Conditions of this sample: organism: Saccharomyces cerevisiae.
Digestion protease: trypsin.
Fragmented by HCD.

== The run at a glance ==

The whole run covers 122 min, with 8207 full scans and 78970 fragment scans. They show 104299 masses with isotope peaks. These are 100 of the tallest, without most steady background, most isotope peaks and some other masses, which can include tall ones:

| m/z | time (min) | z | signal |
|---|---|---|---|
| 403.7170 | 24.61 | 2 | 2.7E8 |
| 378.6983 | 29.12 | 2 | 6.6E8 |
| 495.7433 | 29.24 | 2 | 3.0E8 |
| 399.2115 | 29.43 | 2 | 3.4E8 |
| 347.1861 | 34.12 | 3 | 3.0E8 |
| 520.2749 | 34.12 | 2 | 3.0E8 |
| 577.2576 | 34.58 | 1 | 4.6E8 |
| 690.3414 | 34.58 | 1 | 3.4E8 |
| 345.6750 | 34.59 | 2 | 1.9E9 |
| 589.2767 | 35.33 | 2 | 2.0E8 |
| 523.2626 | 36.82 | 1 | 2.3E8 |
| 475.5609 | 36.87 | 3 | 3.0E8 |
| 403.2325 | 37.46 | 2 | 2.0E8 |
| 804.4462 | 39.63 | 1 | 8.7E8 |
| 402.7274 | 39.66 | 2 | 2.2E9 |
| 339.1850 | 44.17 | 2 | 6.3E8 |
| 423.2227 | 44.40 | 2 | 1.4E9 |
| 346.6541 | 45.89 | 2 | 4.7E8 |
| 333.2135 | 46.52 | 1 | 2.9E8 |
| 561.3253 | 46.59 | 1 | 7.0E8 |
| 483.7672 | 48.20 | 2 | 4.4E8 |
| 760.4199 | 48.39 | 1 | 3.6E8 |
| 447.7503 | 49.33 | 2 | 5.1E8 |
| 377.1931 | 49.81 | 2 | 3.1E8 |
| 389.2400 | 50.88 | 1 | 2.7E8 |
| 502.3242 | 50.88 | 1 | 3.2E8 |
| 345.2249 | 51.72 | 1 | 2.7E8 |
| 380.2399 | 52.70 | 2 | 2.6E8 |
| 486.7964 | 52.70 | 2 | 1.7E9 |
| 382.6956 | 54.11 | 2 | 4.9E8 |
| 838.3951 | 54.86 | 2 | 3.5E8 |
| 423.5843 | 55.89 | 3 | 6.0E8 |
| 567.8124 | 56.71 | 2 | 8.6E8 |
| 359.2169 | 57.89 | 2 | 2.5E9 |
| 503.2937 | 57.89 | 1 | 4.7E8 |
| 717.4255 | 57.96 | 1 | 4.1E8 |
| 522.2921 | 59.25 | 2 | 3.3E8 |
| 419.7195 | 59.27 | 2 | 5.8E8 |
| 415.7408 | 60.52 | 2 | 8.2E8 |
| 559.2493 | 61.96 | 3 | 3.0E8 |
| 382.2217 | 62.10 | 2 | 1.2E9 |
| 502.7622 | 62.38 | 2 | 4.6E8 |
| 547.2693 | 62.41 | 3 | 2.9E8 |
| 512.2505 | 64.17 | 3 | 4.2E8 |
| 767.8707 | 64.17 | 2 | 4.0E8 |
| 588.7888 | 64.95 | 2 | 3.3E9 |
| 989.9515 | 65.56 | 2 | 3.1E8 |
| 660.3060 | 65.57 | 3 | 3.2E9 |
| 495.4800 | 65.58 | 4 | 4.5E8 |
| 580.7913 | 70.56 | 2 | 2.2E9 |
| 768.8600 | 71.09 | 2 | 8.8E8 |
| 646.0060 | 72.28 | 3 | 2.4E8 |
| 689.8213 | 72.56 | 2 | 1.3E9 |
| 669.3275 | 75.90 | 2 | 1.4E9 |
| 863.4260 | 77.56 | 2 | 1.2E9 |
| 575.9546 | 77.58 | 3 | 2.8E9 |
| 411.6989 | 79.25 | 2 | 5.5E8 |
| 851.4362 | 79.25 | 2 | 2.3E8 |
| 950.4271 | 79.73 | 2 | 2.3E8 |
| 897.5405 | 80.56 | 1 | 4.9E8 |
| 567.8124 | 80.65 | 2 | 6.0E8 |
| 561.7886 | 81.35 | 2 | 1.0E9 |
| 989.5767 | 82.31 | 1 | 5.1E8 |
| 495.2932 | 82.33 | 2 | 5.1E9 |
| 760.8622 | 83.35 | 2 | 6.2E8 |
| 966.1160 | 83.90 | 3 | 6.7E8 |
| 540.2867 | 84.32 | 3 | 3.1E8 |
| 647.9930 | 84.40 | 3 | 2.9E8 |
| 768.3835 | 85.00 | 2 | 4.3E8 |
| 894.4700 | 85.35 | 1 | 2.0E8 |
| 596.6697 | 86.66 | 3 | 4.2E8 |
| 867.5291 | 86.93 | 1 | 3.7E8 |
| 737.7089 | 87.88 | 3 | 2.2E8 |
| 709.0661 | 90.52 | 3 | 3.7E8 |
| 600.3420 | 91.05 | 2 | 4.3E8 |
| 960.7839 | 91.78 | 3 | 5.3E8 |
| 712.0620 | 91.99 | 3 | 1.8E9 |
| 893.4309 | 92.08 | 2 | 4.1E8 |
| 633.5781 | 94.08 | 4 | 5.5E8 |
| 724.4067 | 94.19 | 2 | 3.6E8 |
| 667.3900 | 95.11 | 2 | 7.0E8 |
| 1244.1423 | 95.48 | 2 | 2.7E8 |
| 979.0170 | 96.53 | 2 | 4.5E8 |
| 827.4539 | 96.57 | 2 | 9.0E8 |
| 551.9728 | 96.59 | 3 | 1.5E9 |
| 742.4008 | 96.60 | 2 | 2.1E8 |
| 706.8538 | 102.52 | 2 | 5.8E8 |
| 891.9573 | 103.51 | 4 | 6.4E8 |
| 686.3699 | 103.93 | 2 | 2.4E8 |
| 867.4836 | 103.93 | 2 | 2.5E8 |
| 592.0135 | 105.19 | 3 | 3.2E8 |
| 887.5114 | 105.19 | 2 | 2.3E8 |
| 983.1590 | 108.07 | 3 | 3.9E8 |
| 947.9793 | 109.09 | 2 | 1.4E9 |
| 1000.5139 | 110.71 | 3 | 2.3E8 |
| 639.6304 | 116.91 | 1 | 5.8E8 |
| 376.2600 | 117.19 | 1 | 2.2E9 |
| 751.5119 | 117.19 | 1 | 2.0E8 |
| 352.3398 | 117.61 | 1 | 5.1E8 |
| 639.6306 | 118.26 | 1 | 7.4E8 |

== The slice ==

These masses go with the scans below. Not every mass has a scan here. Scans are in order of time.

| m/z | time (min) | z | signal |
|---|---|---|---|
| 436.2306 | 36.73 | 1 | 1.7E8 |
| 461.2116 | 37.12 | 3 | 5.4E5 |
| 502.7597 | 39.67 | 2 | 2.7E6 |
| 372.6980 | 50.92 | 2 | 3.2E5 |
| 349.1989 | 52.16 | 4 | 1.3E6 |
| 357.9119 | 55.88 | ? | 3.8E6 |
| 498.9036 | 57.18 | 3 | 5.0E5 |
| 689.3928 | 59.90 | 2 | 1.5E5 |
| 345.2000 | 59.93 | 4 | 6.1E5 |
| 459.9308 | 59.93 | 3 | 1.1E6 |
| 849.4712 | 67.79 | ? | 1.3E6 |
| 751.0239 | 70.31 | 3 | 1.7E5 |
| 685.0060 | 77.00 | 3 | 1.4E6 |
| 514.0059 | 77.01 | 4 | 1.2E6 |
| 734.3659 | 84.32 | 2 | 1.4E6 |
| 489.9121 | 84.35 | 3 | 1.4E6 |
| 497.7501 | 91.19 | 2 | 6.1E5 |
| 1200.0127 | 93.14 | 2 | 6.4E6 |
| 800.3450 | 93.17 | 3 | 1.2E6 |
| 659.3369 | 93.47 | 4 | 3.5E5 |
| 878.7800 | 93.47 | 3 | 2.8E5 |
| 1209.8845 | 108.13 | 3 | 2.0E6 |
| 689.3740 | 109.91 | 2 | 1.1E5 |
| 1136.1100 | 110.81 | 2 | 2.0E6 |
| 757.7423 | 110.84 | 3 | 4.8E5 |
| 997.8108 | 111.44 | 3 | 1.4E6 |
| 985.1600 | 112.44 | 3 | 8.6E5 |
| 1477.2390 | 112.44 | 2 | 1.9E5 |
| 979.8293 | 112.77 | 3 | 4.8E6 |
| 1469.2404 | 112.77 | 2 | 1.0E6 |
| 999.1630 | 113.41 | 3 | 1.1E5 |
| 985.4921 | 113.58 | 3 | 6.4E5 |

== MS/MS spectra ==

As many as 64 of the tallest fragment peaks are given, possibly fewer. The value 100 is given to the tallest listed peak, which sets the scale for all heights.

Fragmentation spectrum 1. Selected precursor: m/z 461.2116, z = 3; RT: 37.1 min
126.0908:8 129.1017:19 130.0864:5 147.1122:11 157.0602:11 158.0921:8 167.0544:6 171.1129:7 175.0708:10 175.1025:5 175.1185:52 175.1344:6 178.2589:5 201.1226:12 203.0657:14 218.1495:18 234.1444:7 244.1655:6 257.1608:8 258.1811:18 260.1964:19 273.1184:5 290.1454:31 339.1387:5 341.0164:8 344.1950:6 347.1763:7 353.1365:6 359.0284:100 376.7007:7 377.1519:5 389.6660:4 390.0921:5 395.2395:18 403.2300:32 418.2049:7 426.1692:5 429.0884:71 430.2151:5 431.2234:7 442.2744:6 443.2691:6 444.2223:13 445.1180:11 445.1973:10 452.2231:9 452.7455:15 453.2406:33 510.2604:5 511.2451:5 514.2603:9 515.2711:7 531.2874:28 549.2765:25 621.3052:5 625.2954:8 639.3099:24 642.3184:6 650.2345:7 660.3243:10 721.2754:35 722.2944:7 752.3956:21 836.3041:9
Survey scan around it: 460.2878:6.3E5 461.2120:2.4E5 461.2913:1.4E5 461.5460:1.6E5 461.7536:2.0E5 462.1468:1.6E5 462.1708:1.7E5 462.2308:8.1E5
Peak assignments: y(1)-NH3 158.0921 | y(1) 175.1185 | y(2)-NH3 273.1184 | y(2) 290.1454 | b(3) 347.1763 | b(6)-NH3 2+ 353.1365 | y(3) 403.2300 | b(7) 2+ 426.1692 | y(4)-NH3 514.2603 | y(4) 531.2874 | y(5)-H2O 642.3184 | y(5) 660.3243 | b(6) 722.2944
Sequence: KAM[Oxidation]M[Oxidation]NNEQIDR (very strong, 99%)

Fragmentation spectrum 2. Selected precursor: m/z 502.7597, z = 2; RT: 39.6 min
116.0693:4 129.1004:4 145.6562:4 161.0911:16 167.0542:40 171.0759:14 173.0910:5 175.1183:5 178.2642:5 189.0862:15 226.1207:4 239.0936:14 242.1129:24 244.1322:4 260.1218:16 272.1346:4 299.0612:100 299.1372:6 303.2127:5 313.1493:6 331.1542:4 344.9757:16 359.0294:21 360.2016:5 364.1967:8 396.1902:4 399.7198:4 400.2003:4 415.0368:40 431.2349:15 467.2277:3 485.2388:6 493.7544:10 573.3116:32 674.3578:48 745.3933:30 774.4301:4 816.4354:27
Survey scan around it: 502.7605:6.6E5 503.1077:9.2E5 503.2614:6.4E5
Peak assignments: a(2) 161.0911 | b(2)-H2O 171.0759 | internal AT 173.0910 | y(1) 175.1183 | b(2) 189.0862 | b(3)-H2O 242.1129 | b(3) 260.1218 | y(2)-NH3 272.1346 | b(4)-H2O 313.1493 | y(3) 360.2016 | y(8)-H2O 2+ 364.1967 | y(9)-H2O 2+ 399.7198 | y(9)-NH3 2+ 400.2003 | y(4) 431.2349 | b(6)-H2O 485.2388 | parent-H2O 2+ 493.7544 | y(6) 573.3116 | y(7) 674.3578 | y(8) 745.3933 | y(9) 816.4354
Sequence: TSAATAAAANR (very strong, 99%)

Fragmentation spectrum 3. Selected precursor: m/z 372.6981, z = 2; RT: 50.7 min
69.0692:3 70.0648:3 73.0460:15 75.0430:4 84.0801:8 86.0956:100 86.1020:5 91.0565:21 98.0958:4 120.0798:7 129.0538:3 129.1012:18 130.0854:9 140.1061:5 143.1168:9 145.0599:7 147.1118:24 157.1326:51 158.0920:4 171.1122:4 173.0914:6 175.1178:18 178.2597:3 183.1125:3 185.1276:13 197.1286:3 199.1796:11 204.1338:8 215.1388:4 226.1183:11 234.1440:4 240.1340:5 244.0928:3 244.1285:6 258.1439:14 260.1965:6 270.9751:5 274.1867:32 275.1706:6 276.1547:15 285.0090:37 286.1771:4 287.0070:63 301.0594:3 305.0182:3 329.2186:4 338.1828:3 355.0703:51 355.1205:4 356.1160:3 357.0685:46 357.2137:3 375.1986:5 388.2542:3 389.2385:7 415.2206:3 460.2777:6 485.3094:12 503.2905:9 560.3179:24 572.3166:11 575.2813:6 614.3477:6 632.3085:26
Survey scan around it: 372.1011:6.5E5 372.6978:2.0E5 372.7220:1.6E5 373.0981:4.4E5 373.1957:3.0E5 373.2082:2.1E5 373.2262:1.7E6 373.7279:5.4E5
Peak assignments: imm P 70.0648 | imm K-NH3 84.0801 | imm L/I 86.0956 | y(1)-H2O 129.1012 | y(1)-NH3 130.0854 | b(2) 145.0599 | y(1) 147.1118 | y(2) 204.1338 | y(3)-NH3 258.1439 | y(3) 275.1706 | y(4) 388.2542 | y(5) 485.3094
Sequence: SGDPLAGK (very strong, 99%)

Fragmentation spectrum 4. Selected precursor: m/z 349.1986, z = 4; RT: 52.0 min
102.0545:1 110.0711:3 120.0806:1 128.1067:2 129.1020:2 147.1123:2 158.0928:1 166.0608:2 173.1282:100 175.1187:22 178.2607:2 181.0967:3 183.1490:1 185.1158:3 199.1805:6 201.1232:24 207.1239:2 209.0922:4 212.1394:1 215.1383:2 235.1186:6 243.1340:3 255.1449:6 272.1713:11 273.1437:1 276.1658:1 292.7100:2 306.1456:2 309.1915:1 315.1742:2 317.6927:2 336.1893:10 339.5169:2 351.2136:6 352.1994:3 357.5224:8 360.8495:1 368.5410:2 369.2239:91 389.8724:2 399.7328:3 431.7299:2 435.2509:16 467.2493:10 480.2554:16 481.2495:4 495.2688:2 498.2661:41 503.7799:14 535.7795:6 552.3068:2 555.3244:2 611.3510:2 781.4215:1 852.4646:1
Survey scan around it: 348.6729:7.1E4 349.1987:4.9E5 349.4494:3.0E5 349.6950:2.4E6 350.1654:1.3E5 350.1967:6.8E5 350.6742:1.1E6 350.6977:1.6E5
Peak assignments: imm H 110.0711 | y(1)-NH3 158.0928 | y(1) 175.1187 | a(2) 199.1805 | y(9) 3+ 357.5224 | y(10) 3+ 389.8724 | y(7)-CH4SO 2+ 399.7328 | y(7) 2+ 431.7299 | y(8)-CH4SO 2+ 435.2509 | y(8) 2+ 467.2493 | y(9)-CH4SO 2+ 503.7799 | y(9) 2+ 535.7795 | y(5)-CH4SO 555.3244
Sequence: LLPHASRPIM[Oxidation]SR (strong, 90%)

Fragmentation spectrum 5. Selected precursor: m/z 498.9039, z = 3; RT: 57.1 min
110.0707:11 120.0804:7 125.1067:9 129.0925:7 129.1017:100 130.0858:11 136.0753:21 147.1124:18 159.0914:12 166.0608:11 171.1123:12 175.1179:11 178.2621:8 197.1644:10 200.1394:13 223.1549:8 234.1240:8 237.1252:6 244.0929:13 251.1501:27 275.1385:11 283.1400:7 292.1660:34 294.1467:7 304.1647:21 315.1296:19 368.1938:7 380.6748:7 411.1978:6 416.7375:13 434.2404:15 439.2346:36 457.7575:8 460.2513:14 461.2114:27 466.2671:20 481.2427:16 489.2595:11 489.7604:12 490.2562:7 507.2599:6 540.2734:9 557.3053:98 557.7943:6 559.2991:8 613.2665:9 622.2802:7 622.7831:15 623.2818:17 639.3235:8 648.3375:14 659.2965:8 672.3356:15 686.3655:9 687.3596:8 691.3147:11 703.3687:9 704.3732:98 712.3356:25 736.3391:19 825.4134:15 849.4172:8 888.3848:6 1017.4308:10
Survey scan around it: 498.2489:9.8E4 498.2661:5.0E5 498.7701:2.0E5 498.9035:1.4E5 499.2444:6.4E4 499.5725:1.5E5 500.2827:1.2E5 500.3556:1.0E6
Peak assignments: imm H 110.0707 | y(1)-H2O 129.1017 | y(1)-NH3 130.0858 | y(1) 147.1124 | imm W 159.0914 | a(2) 223.1549 | b(2) 251.1501 | b(5) 2+ 304.1647 | y(11) 3+ 461.2114 | y(4) 507.2599 | y(5) 622.2802 | y(10) 2+ 622.7831 | y(10) 2+ M+1 623.2818 | y(11) 2+ 691.3147 | y(7) 888.3848 | y(8) 1017.4308
Sequence: LHNLEEHDSSWK (very strong, 99%)

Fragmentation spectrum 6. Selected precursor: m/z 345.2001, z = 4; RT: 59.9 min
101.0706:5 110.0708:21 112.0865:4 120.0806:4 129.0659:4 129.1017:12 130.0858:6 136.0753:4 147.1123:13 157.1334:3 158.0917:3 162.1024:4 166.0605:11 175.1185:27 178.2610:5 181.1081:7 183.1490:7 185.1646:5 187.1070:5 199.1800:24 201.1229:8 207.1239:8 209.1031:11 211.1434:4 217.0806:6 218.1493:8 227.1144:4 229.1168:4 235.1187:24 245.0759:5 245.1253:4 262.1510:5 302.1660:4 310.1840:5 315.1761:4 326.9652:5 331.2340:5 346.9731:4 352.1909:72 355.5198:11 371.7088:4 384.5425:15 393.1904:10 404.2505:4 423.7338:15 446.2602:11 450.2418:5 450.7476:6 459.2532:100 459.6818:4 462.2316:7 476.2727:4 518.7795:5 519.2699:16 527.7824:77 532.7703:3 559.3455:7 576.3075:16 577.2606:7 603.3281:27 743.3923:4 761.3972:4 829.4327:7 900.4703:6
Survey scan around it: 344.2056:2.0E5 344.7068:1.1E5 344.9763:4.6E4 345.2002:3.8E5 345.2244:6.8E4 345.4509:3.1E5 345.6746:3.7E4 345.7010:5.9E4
Compared with scan 4, this peptide measures about 15.99 Da lighter. The peaks in common include that scan's y(1). Shifted by that mass, divided by the ion's charge: scan 4's y(7) 2+ to 423.7338, y(8) 2+ to 459.2532, y(9) 2+ to 527.7824, y(9) 3+ to 352.1909, y(10) 3+ to 384.5425.
Peak assignments: imm H 110.0708 | imm R-NH3 112.0865 | y(1)-NH3 158.0917 | y(1) 175.1185 | internal HA-CO 181.1081 | internal LP-CO 183.1490 | a(2) 199.1800 | internal PH-CO 207.1239 | internal HA 209.1031 | internal LP 211.1434 | internal PH 235.1187 | y(2)-NH3 245.1253 | y(2) 262.1510 | y(5) 2+ 302.1660 | b(6) 2+ 310.1840 | internal ASR 315.1761 | y(9) 3+ 352.1909 | y(6)-NH3 2+ 371.7088 | y(10) 3+ 384.5425 | y(3) 393.1904 | y(7) 2+ 423.7338 | y(8)-H2O 2+ 450.2418 | y(8)-H2O 2+ M+1 450.7476 | y(8) 2+ 459.2532 | y(9)-H2O 2+ 518.7795 | y(9)-NH3 2+ 519.2699 | y(9) 2+ 527.7824 | y(10) 2+ 576.3075 | y(5) 603.3281 | y(7)-NH3 829.4327 | y(8)-NH3 900.4703
Sequence: LLPHASRPIMSR (very strong, 99%)

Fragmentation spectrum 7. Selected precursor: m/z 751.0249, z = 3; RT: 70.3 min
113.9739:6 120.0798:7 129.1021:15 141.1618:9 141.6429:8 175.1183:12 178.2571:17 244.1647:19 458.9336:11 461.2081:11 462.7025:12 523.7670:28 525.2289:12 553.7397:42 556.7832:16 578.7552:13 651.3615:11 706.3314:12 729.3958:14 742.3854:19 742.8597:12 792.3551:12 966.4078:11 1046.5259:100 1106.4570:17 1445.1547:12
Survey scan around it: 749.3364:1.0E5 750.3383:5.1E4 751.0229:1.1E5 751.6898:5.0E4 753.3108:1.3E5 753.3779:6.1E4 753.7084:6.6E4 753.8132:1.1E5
Peak assignments: imm F 120.0798 | y(1)-H2O 129.1021 | y(10) 2+ 523.7670 | b(8) 2+ 525.2289 | b(9) 2+ 553.7397 | b(6) 792.3551 | y(10) 1046.5259 | b(9) 1106.4570
Sequence: M[Oxidation]HHEQLEQGVPGDNVGFNVK (weak, 55%); something else (weak, 45%)

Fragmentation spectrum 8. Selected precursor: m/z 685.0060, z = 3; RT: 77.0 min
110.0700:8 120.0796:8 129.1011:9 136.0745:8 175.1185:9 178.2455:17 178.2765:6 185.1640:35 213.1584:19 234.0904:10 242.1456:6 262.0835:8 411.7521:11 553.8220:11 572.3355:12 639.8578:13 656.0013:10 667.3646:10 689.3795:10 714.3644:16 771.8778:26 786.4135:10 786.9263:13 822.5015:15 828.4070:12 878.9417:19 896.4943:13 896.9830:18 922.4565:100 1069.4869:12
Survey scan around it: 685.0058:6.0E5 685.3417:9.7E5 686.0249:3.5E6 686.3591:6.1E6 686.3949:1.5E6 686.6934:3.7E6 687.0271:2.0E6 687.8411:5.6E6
Peak assignments: imm H 110.0700 | imm Y 136.0745 | y(1) 175.1185 | a(2) 234.0904 | b(2) 262.0835 | y(7) 2+ 411.7521 | y(10) 2+ 553.8220 | y(12) 2+ 639.8578 | y(13) 2+ 689.3795 | y(15) 2+ 786.4135 | y(7) 822.5015
Sequence: SC[+71.0371]GYGHVGDGNIHLNIAVR (strong, 90%)

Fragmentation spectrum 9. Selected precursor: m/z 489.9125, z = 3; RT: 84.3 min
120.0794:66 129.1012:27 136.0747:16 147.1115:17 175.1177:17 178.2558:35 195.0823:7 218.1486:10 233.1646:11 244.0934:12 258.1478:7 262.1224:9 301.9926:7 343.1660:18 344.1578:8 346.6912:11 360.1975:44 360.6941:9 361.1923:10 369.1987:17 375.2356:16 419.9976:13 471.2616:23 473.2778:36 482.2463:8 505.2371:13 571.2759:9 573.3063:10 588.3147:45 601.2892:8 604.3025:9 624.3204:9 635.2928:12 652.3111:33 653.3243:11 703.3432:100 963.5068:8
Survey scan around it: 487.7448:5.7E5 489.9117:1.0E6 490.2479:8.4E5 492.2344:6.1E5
Peak assignments: imm F 120.0794 | y(1) 175.1177 | b(2) 262.1224 | y(3)-NH3 343.1660 | y(3) 360.1975 | y(4) 473.2778 | y(8) 2+ 482.2463 | b(4) 505.2371 | y(5)-NH3 571.2759 | y(5) 588.3147 | b(5)-NH3 635.2928 | b(5) 652.3111 | y(6) 703.3432 | y(8) 963.5068
Sequence: FNKDFIDDLNAR (very strong, 99%)

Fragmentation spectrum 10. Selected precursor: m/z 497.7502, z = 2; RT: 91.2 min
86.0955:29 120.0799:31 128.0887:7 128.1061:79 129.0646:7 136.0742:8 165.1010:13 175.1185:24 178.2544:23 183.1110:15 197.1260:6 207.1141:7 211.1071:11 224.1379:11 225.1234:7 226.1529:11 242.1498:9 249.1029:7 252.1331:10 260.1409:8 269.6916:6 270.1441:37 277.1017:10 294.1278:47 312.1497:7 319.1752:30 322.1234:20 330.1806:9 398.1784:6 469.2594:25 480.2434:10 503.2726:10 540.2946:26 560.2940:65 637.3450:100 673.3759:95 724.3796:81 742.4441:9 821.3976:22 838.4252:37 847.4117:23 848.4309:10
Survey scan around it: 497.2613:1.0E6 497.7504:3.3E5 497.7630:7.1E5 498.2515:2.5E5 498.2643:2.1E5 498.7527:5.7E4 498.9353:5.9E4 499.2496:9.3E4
Peak assignments: imm L/I 86.0955 | imm F 120.0799 | y(1) 175.1185 | internal LGA 242.1498 | a(2) 294.1278 | b(2) 322.1234 | y(4) 503.2726 | y(5) 560.2940 | y(6) 673.3759
Sequence: FC[+71.0371]LGAAWR (strong, 90%)

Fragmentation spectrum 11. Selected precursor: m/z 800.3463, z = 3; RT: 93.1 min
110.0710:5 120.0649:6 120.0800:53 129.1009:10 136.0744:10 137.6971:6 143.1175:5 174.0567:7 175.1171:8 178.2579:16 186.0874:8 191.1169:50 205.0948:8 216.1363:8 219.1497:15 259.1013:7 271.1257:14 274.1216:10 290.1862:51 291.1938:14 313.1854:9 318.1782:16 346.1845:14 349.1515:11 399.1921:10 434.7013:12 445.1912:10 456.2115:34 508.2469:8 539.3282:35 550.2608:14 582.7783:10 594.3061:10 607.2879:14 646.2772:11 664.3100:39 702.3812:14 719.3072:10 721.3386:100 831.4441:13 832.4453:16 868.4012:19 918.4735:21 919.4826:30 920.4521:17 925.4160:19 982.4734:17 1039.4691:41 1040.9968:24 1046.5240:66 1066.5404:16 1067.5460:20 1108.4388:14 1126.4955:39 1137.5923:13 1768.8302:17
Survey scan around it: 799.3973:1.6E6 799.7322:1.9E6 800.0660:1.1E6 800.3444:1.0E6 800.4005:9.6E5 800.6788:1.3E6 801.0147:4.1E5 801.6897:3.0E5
Peak assignments: imm F 120.0800 | y(1) 175.1171 | internal GGGS 259.1013 | y(4) 346.1845 | y(10) 2+ 434.7013 | y(6) 550.2608 | y(7) 607.2879 | y(8) 664.3100 | y(9) 721.3386 | y(10) 868.4012 | y(11) 925.4160 | y(13) 1039.4691 | b(15)-H2O 1108.4388 | y(14) 1126.4955
Sequence: GGGFGGGSSFGGGSGFSGGGFGGGGFGGGR (strong, 90%)

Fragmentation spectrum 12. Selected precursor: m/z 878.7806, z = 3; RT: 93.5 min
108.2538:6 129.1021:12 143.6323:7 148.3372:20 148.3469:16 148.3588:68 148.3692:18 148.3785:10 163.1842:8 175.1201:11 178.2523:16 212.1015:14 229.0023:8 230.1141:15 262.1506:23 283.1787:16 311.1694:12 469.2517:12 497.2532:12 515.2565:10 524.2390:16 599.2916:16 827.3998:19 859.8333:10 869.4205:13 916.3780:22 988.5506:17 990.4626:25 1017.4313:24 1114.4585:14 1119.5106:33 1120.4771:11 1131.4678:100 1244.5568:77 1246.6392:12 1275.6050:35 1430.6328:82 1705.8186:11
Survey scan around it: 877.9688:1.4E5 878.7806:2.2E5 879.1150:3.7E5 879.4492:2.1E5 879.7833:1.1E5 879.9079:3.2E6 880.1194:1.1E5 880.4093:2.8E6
Peak assignments: y(1) 175.1201 | y(5) 599.2916 | y(7) 827.3998 | y(8) 990.4626 | y(9) 1119.5106 | b(12) 1246.6392 | y(11) 1275.6050
Sequence: KTGVITSITDETLGVEYLDTEHGR (strong, 90%)

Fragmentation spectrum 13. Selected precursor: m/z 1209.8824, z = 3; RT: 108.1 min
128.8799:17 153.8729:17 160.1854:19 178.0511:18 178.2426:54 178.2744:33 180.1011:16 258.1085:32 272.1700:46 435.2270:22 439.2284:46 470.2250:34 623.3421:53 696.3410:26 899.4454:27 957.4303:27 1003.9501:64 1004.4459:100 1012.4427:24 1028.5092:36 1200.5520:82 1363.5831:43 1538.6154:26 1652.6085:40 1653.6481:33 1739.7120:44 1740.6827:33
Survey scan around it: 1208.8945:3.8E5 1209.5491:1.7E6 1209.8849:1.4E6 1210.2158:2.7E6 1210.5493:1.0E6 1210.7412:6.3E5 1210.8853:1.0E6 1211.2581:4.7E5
Peak assignments: y(3) 439.2284 | internal PGLSD 470.2250 | y(5) 623.3421 | y(7) 899.4454 | y(17) 2+ 1003.9501 | y(17) 2+ M+1 1004.4459 | y(8) 1028.5092 | y(10) 1200.5520 | y(14) 1739.7120
Sequence: VEENGTWTLFSPTSAPGLSDC[+71.0371]YGDEFEALYTR as its M+1 isotope (weak, 60%); something else (weak, 40%)

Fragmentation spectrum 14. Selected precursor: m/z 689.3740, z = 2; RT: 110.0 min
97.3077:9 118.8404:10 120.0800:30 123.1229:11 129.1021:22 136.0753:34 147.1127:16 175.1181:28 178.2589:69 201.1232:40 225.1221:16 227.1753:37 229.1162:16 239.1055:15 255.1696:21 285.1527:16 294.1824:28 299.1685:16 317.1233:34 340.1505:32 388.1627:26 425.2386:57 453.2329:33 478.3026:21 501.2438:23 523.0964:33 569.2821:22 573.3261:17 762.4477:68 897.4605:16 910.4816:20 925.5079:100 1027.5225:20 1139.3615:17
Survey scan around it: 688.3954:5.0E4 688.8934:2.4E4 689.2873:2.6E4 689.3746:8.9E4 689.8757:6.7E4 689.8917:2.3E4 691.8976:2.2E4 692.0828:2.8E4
Peak assignments: imm F 120.0800 | y(1)-H2O 129.1021 | imm Y 136.0753 | y(1) 147.1127 | b(2) 225.1221 | internal ANV 285.1527 | y(2) 294.1824 | b(3) 340.1505 | a(4) 425.2386 | b(4) 453.2329 | y(4) 478.3026 | y(7) 762.4477 | y(8) 925.5079
Sequence: [Gln->pyro-Glu]-QLDIYANVALFK (very strong, 99%)

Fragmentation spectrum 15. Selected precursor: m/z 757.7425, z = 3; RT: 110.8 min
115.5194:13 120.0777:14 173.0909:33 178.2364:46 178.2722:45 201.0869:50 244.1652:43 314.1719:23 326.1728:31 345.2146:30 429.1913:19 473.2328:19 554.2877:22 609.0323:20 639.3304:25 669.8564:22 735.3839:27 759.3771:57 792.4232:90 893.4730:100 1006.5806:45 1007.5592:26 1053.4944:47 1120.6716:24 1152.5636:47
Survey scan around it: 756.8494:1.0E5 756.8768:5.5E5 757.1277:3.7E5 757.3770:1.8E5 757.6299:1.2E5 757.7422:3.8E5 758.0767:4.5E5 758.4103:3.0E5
Peak assignments: a(2) 173.0909 | b(2) 201.0869 | y(2) 244.1652 | b(3) 314.1719 | internal LDP 326.1728 | y(3) 345.2146 | b(4) 429.1913 | b(6) 639.3304 | y(8) 792.4232 | y(9) 893.4730 | b(10) 1053.4944 | b(11) 1152.5636
Sequence: AELDPLDIDAVLLTGGVSFTPK (strong, 90%)

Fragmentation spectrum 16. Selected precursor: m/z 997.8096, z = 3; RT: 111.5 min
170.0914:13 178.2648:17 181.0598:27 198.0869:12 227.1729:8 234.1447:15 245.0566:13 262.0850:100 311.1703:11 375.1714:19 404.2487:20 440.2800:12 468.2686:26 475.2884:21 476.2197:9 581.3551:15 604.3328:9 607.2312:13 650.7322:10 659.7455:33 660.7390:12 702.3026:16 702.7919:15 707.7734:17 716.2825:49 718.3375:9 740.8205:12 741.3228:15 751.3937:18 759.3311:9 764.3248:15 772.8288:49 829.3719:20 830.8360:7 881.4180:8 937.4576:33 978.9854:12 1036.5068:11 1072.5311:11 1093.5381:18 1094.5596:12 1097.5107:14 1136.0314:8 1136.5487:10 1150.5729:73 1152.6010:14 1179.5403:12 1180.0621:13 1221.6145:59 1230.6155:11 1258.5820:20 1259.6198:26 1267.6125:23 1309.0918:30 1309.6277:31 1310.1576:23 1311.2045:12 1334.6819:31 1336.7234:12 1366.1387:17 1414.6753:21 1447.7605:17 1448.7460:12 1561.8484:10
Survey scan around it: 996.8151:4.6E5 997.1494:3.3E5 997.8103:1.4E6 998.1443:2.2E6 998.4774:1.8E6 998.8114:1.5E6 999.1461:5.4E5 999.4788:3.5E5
Peak assignments: b(2)-CH4SO 198.0869 | y(2) 234.1447 | b(2)-NH3 245.0566 | b(2) 262.0850 | b(3)-CH4SO 311.1703 | b(3) 375.1714 | y(4) 404.2487 | y(5) 475.2884 | b(4) 476.2197 | y(6) 604.3328 | y(7) 751.3937 | y(9) 937.4576 | y(20) 2+ 1036.5068 | y(11) 1093.5381 | y(22) 2+ 1136.0314 | y(12) 1150.5729 | y(13) 1221.6145 | y(25) 2+ 1258.5820 | y(14) 1334.6819 | y(15) 1447.7605
Sequence: NM[Oxidation]ITGTSQADC[Propionamide]AILIIAGGVGEFEAGISK, carrying a calcium ion in place of two protons (+37.947 Da) at an undetermined site (weak, 40%); something else (weak, 60%)

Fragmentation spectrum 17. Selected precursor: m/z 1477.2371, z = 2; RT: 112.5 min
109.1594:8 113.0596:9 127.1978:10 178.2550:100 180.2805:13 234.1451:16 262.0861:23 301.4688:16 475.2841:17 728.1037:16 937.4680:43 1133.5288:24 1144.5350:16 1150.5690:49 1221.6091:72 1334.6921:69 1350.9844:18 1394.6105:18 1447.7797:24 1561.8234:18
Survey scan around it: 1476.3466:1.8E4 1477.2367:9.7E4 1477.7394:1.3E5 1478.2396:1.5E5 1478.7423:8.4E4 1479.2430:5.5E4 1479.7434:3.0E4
Peak assignments: y(2) 234.1451 | b(2) 262.0861 | y(5) 475.2841 | y(9) 937.4680 | y(12) 1150.5690 | y(13) 1221.6091 | y(14) 1334.6921 | y(15) 1447.7797
Sequence: NM[+15.9949]ITGTSQADC[+71.0371]AILIIAGGVGEFEAGISK (strong, 90%)

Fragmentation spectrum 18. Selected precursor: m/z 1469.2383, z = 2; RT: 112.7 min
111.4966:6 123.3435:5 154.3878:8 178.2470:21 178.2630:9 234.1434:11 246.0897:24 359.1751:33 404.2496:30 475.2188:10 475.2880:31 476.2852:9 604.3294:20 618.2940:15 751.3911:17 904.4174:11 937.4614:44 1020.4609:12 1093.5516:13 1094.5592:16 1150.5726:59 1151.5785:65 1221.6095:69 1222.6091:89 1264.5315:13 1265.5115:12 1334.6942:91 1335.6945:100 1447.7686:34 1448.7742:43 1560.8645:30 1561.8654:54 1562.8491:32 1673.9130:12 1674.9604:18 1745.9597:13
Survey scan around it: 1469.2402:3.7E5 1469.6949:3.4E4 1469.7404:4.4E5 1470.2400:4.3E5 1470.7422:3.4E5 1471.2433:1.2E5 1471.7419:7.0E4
Against scan 17, this peptide measures about 16.00 Da lighter. Shared peaks include that scan's y(2), y(5), y(9), y(12), y(13), y(14) and y(15). Shifted by that mass: scan 17's b(2) to 246.0897.
Peak assignments: y(2) 234.1434 | b(2) 246.0897 | b(3) 359.1751 | y(4) 404.2496 | y(5) 475.2880 | y(6) 604.3294 | b(6) 618.2940 | y(7) 751.3911 | b(9) 904.4174 | y(9) 937.4614 | y(11) 1093.5516 | y(11) M+1 1094.5592 | y(12) 1150.5726 | y(23)-H2O 2+ 1151.5785 | y(13) 1221.6095 | y(13) M+1 1222.6091 | b(12) 1264.5315 | y(14) 1334.6942 | y(14) M+1 1335.6945 | y(15) 1447.7686 | y(15) M+1 1448.7742 | y(16) 1560.8645 | y(16) M+1 1561.8654
Sequence: NMITGTSQADC[+71.0371]AILIIAGGVGEFEAGISK (strong, 90%)

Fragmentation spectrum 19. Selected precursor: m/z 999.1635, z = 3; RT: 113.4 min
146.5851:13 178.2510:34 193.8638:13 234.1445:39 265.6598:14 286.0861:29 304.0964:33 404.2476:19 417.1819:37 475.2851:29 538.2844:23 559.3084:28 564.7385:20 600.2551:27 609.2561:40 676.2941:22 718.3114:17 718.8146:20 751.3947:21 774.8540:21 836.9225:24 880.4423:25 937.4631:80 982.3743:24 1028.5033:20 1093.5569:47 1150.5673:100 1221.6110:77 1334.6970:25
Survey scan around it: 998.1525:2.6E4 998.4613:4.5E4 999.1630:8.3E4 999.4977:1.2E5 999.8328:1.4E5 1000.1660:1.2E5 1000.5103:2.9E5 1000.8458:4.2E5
Peak assignments: y(2) 234.1445 | b(2)-H2O 286.0861 | b(2) 304.0964 | y(4) 404.2476 | b(3) 417.1819 | y(5) 475.2851 | y(11)-H2O 2+ 538.2844 | b(6) 676.2941 | y(7) 751.3947 | y(8) 880.4423 | y(9) 937.4631 | y(11) 1093.5569 | y(12) 1150.5673 | y(13) 1221.6110 | y(14) 1334.6970
Sequence: [+42.0106]-NM[+15.9949]ITGTSQADC[+71.0371]AILIIAGGVGEFEAGISK (weak, 40%); something else (weak, 60%)

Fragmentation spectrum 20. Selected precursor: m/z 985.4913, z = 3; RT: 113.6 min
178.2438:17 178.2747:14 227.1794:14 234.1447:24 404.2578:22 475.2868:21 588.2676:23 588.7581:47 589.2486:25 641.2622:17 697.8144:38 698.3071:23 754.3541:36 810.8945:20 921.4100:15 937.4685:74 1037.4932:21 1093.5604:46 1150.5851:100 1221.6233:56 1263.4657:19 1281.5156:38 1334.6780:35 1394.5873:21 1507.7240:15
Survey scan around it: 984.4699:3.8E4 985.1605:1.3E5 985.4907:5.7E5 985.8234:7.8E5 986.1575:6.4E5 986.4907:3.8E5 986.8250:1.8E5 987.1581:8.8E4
Compared with scan 17, this peptide measures about 0.99 Da heavier. Recurring here: that scan's y(2), y(5), y(9), y(12), y(13) and y(14).
Peak assignments: y(2) 234.1447 | y(4) 404.2578 | y(5) 475.2868 | b(9) 921.4100 | y(9) 937.4685 | y(11) 1093.5604 | y(12) 1150.5851 | y(13) 1221.6233 | b(12) 1281.5156 | y(14) 1334.6780 | b(13) 1394.5873
Sequence: N[+0.9840]M[+15.9949]ITGTSQADC[+71.0371]AILIIAGGVGEFEAGISK (moderate, 65%); NM[+15.9949]ITGTSQ[+0.9840]ADC[+71.0371]AILIIAGGVGEFEAGISK (very weak, 10%); something else (very weak, 25%)

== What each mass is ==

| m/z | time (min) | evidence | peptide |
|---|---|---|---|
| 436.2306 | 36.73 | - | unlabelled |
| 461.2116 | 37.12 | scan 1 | KAM[Oxidation]M[Oxidation]NNEQIDR |
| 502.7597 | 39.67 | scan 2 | TSAATAAAANR |
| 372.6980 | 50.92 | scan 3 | SGDPLAGK |
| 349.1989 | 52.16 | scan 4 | LLPHASRPIM[Oxidation]SR |
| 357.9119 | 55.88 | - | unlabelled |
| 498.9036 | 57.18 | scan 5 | LHNLEEHDSSWK |
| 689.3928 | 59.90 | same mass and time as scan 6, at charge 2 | LLPHASRPIMSR |
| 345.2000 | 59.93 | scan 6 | LLPHASRPIMSR |
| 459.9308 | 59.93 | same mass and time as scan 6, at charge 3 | LLPHASRPIMSR |
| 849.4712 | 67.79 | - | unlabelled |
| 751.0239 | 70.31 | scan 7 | M[Oxidation]HHEQLEQGVPGDNVGFNVK (uncertain) |
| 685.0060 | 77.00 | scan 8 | SC[+71.0371]GYGHVGDGNIHLNIAVR |
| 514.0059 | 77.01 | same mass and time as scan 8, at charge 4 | SC[+71.0371]GYGHVGDGNIHLNIAVR |
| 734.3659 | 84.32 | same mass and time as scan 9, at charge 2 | FNKDFIDDLNAR |
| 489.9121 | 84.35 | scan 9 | FNKDFIDDLNAR |
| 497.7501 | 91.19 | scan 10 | FC[+71.0371]LGAAWR |
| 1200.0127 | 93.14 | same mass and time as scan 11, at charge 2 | GGGFGGGSSFGGGSGFSGGGFGGGGFGGGR |
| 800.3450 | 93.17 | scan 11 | GGGFGGGSSFGGGSGFSGGGFGGGGFGGGR |
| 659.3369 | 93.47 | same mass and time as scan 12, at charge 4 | KTGVITSITDETLGVEYLDTEHGR |
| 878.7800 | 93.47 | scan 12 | KTGVITSITDETLGVEYLDTEHGR |
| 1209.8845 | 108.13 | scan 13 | VEENGTWTLFSPTSAPGLSDC[+71.0371]YGDEFEALYTR as its M+1 isotope (uncertain) |
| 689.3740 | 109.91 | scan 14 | [Gln->pyro-Glu]-QLDIYANVALFK |
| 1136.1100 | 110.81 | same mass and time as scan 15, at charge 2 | AELDPLDIDAVLLTGGVSFTPK |
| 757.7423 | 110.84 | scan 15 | AELDPLDIDAVLLTGGVSFTPK |
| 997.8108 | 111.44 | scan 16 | NM[Oxidation]ITGTSQADC[Propionamide]AILIIAGGVGEFEAGISK plus a calcium ion in place of two protons (+37.947 Da), site not determined (only a guess) |
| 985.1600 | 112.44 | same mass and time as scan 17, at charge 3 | NM[+15.9949]ITGTSQADC[+71.0371]AILIIAGGVGEFEAGISK |
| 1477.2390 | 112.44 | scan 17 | NM[+15.9949]ITGTSQADC[+71.0371]AILIIAGGVGEFEAGISK |
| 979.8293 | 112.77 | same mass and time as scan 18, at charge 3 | NMITGTSQADC[+71.0371]AILIIAGGVGEFEAGISK |
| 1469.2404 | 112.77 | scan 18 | NMITGTSQADC[+71.0371]AILIIAGGVGEFEAGISK |
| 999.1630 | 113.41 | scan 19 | [+42.0106]-NM[+15.9949]ITGTSQADC[+71.0371]AILIIAGGVGEFEAGISK (only a guess) |
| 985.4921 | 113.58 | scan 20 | N[+0.9840]M[+15.9949]ITGTSQADC[+71.0371]AILIIAGGVGEFEAGISK (uncertain) |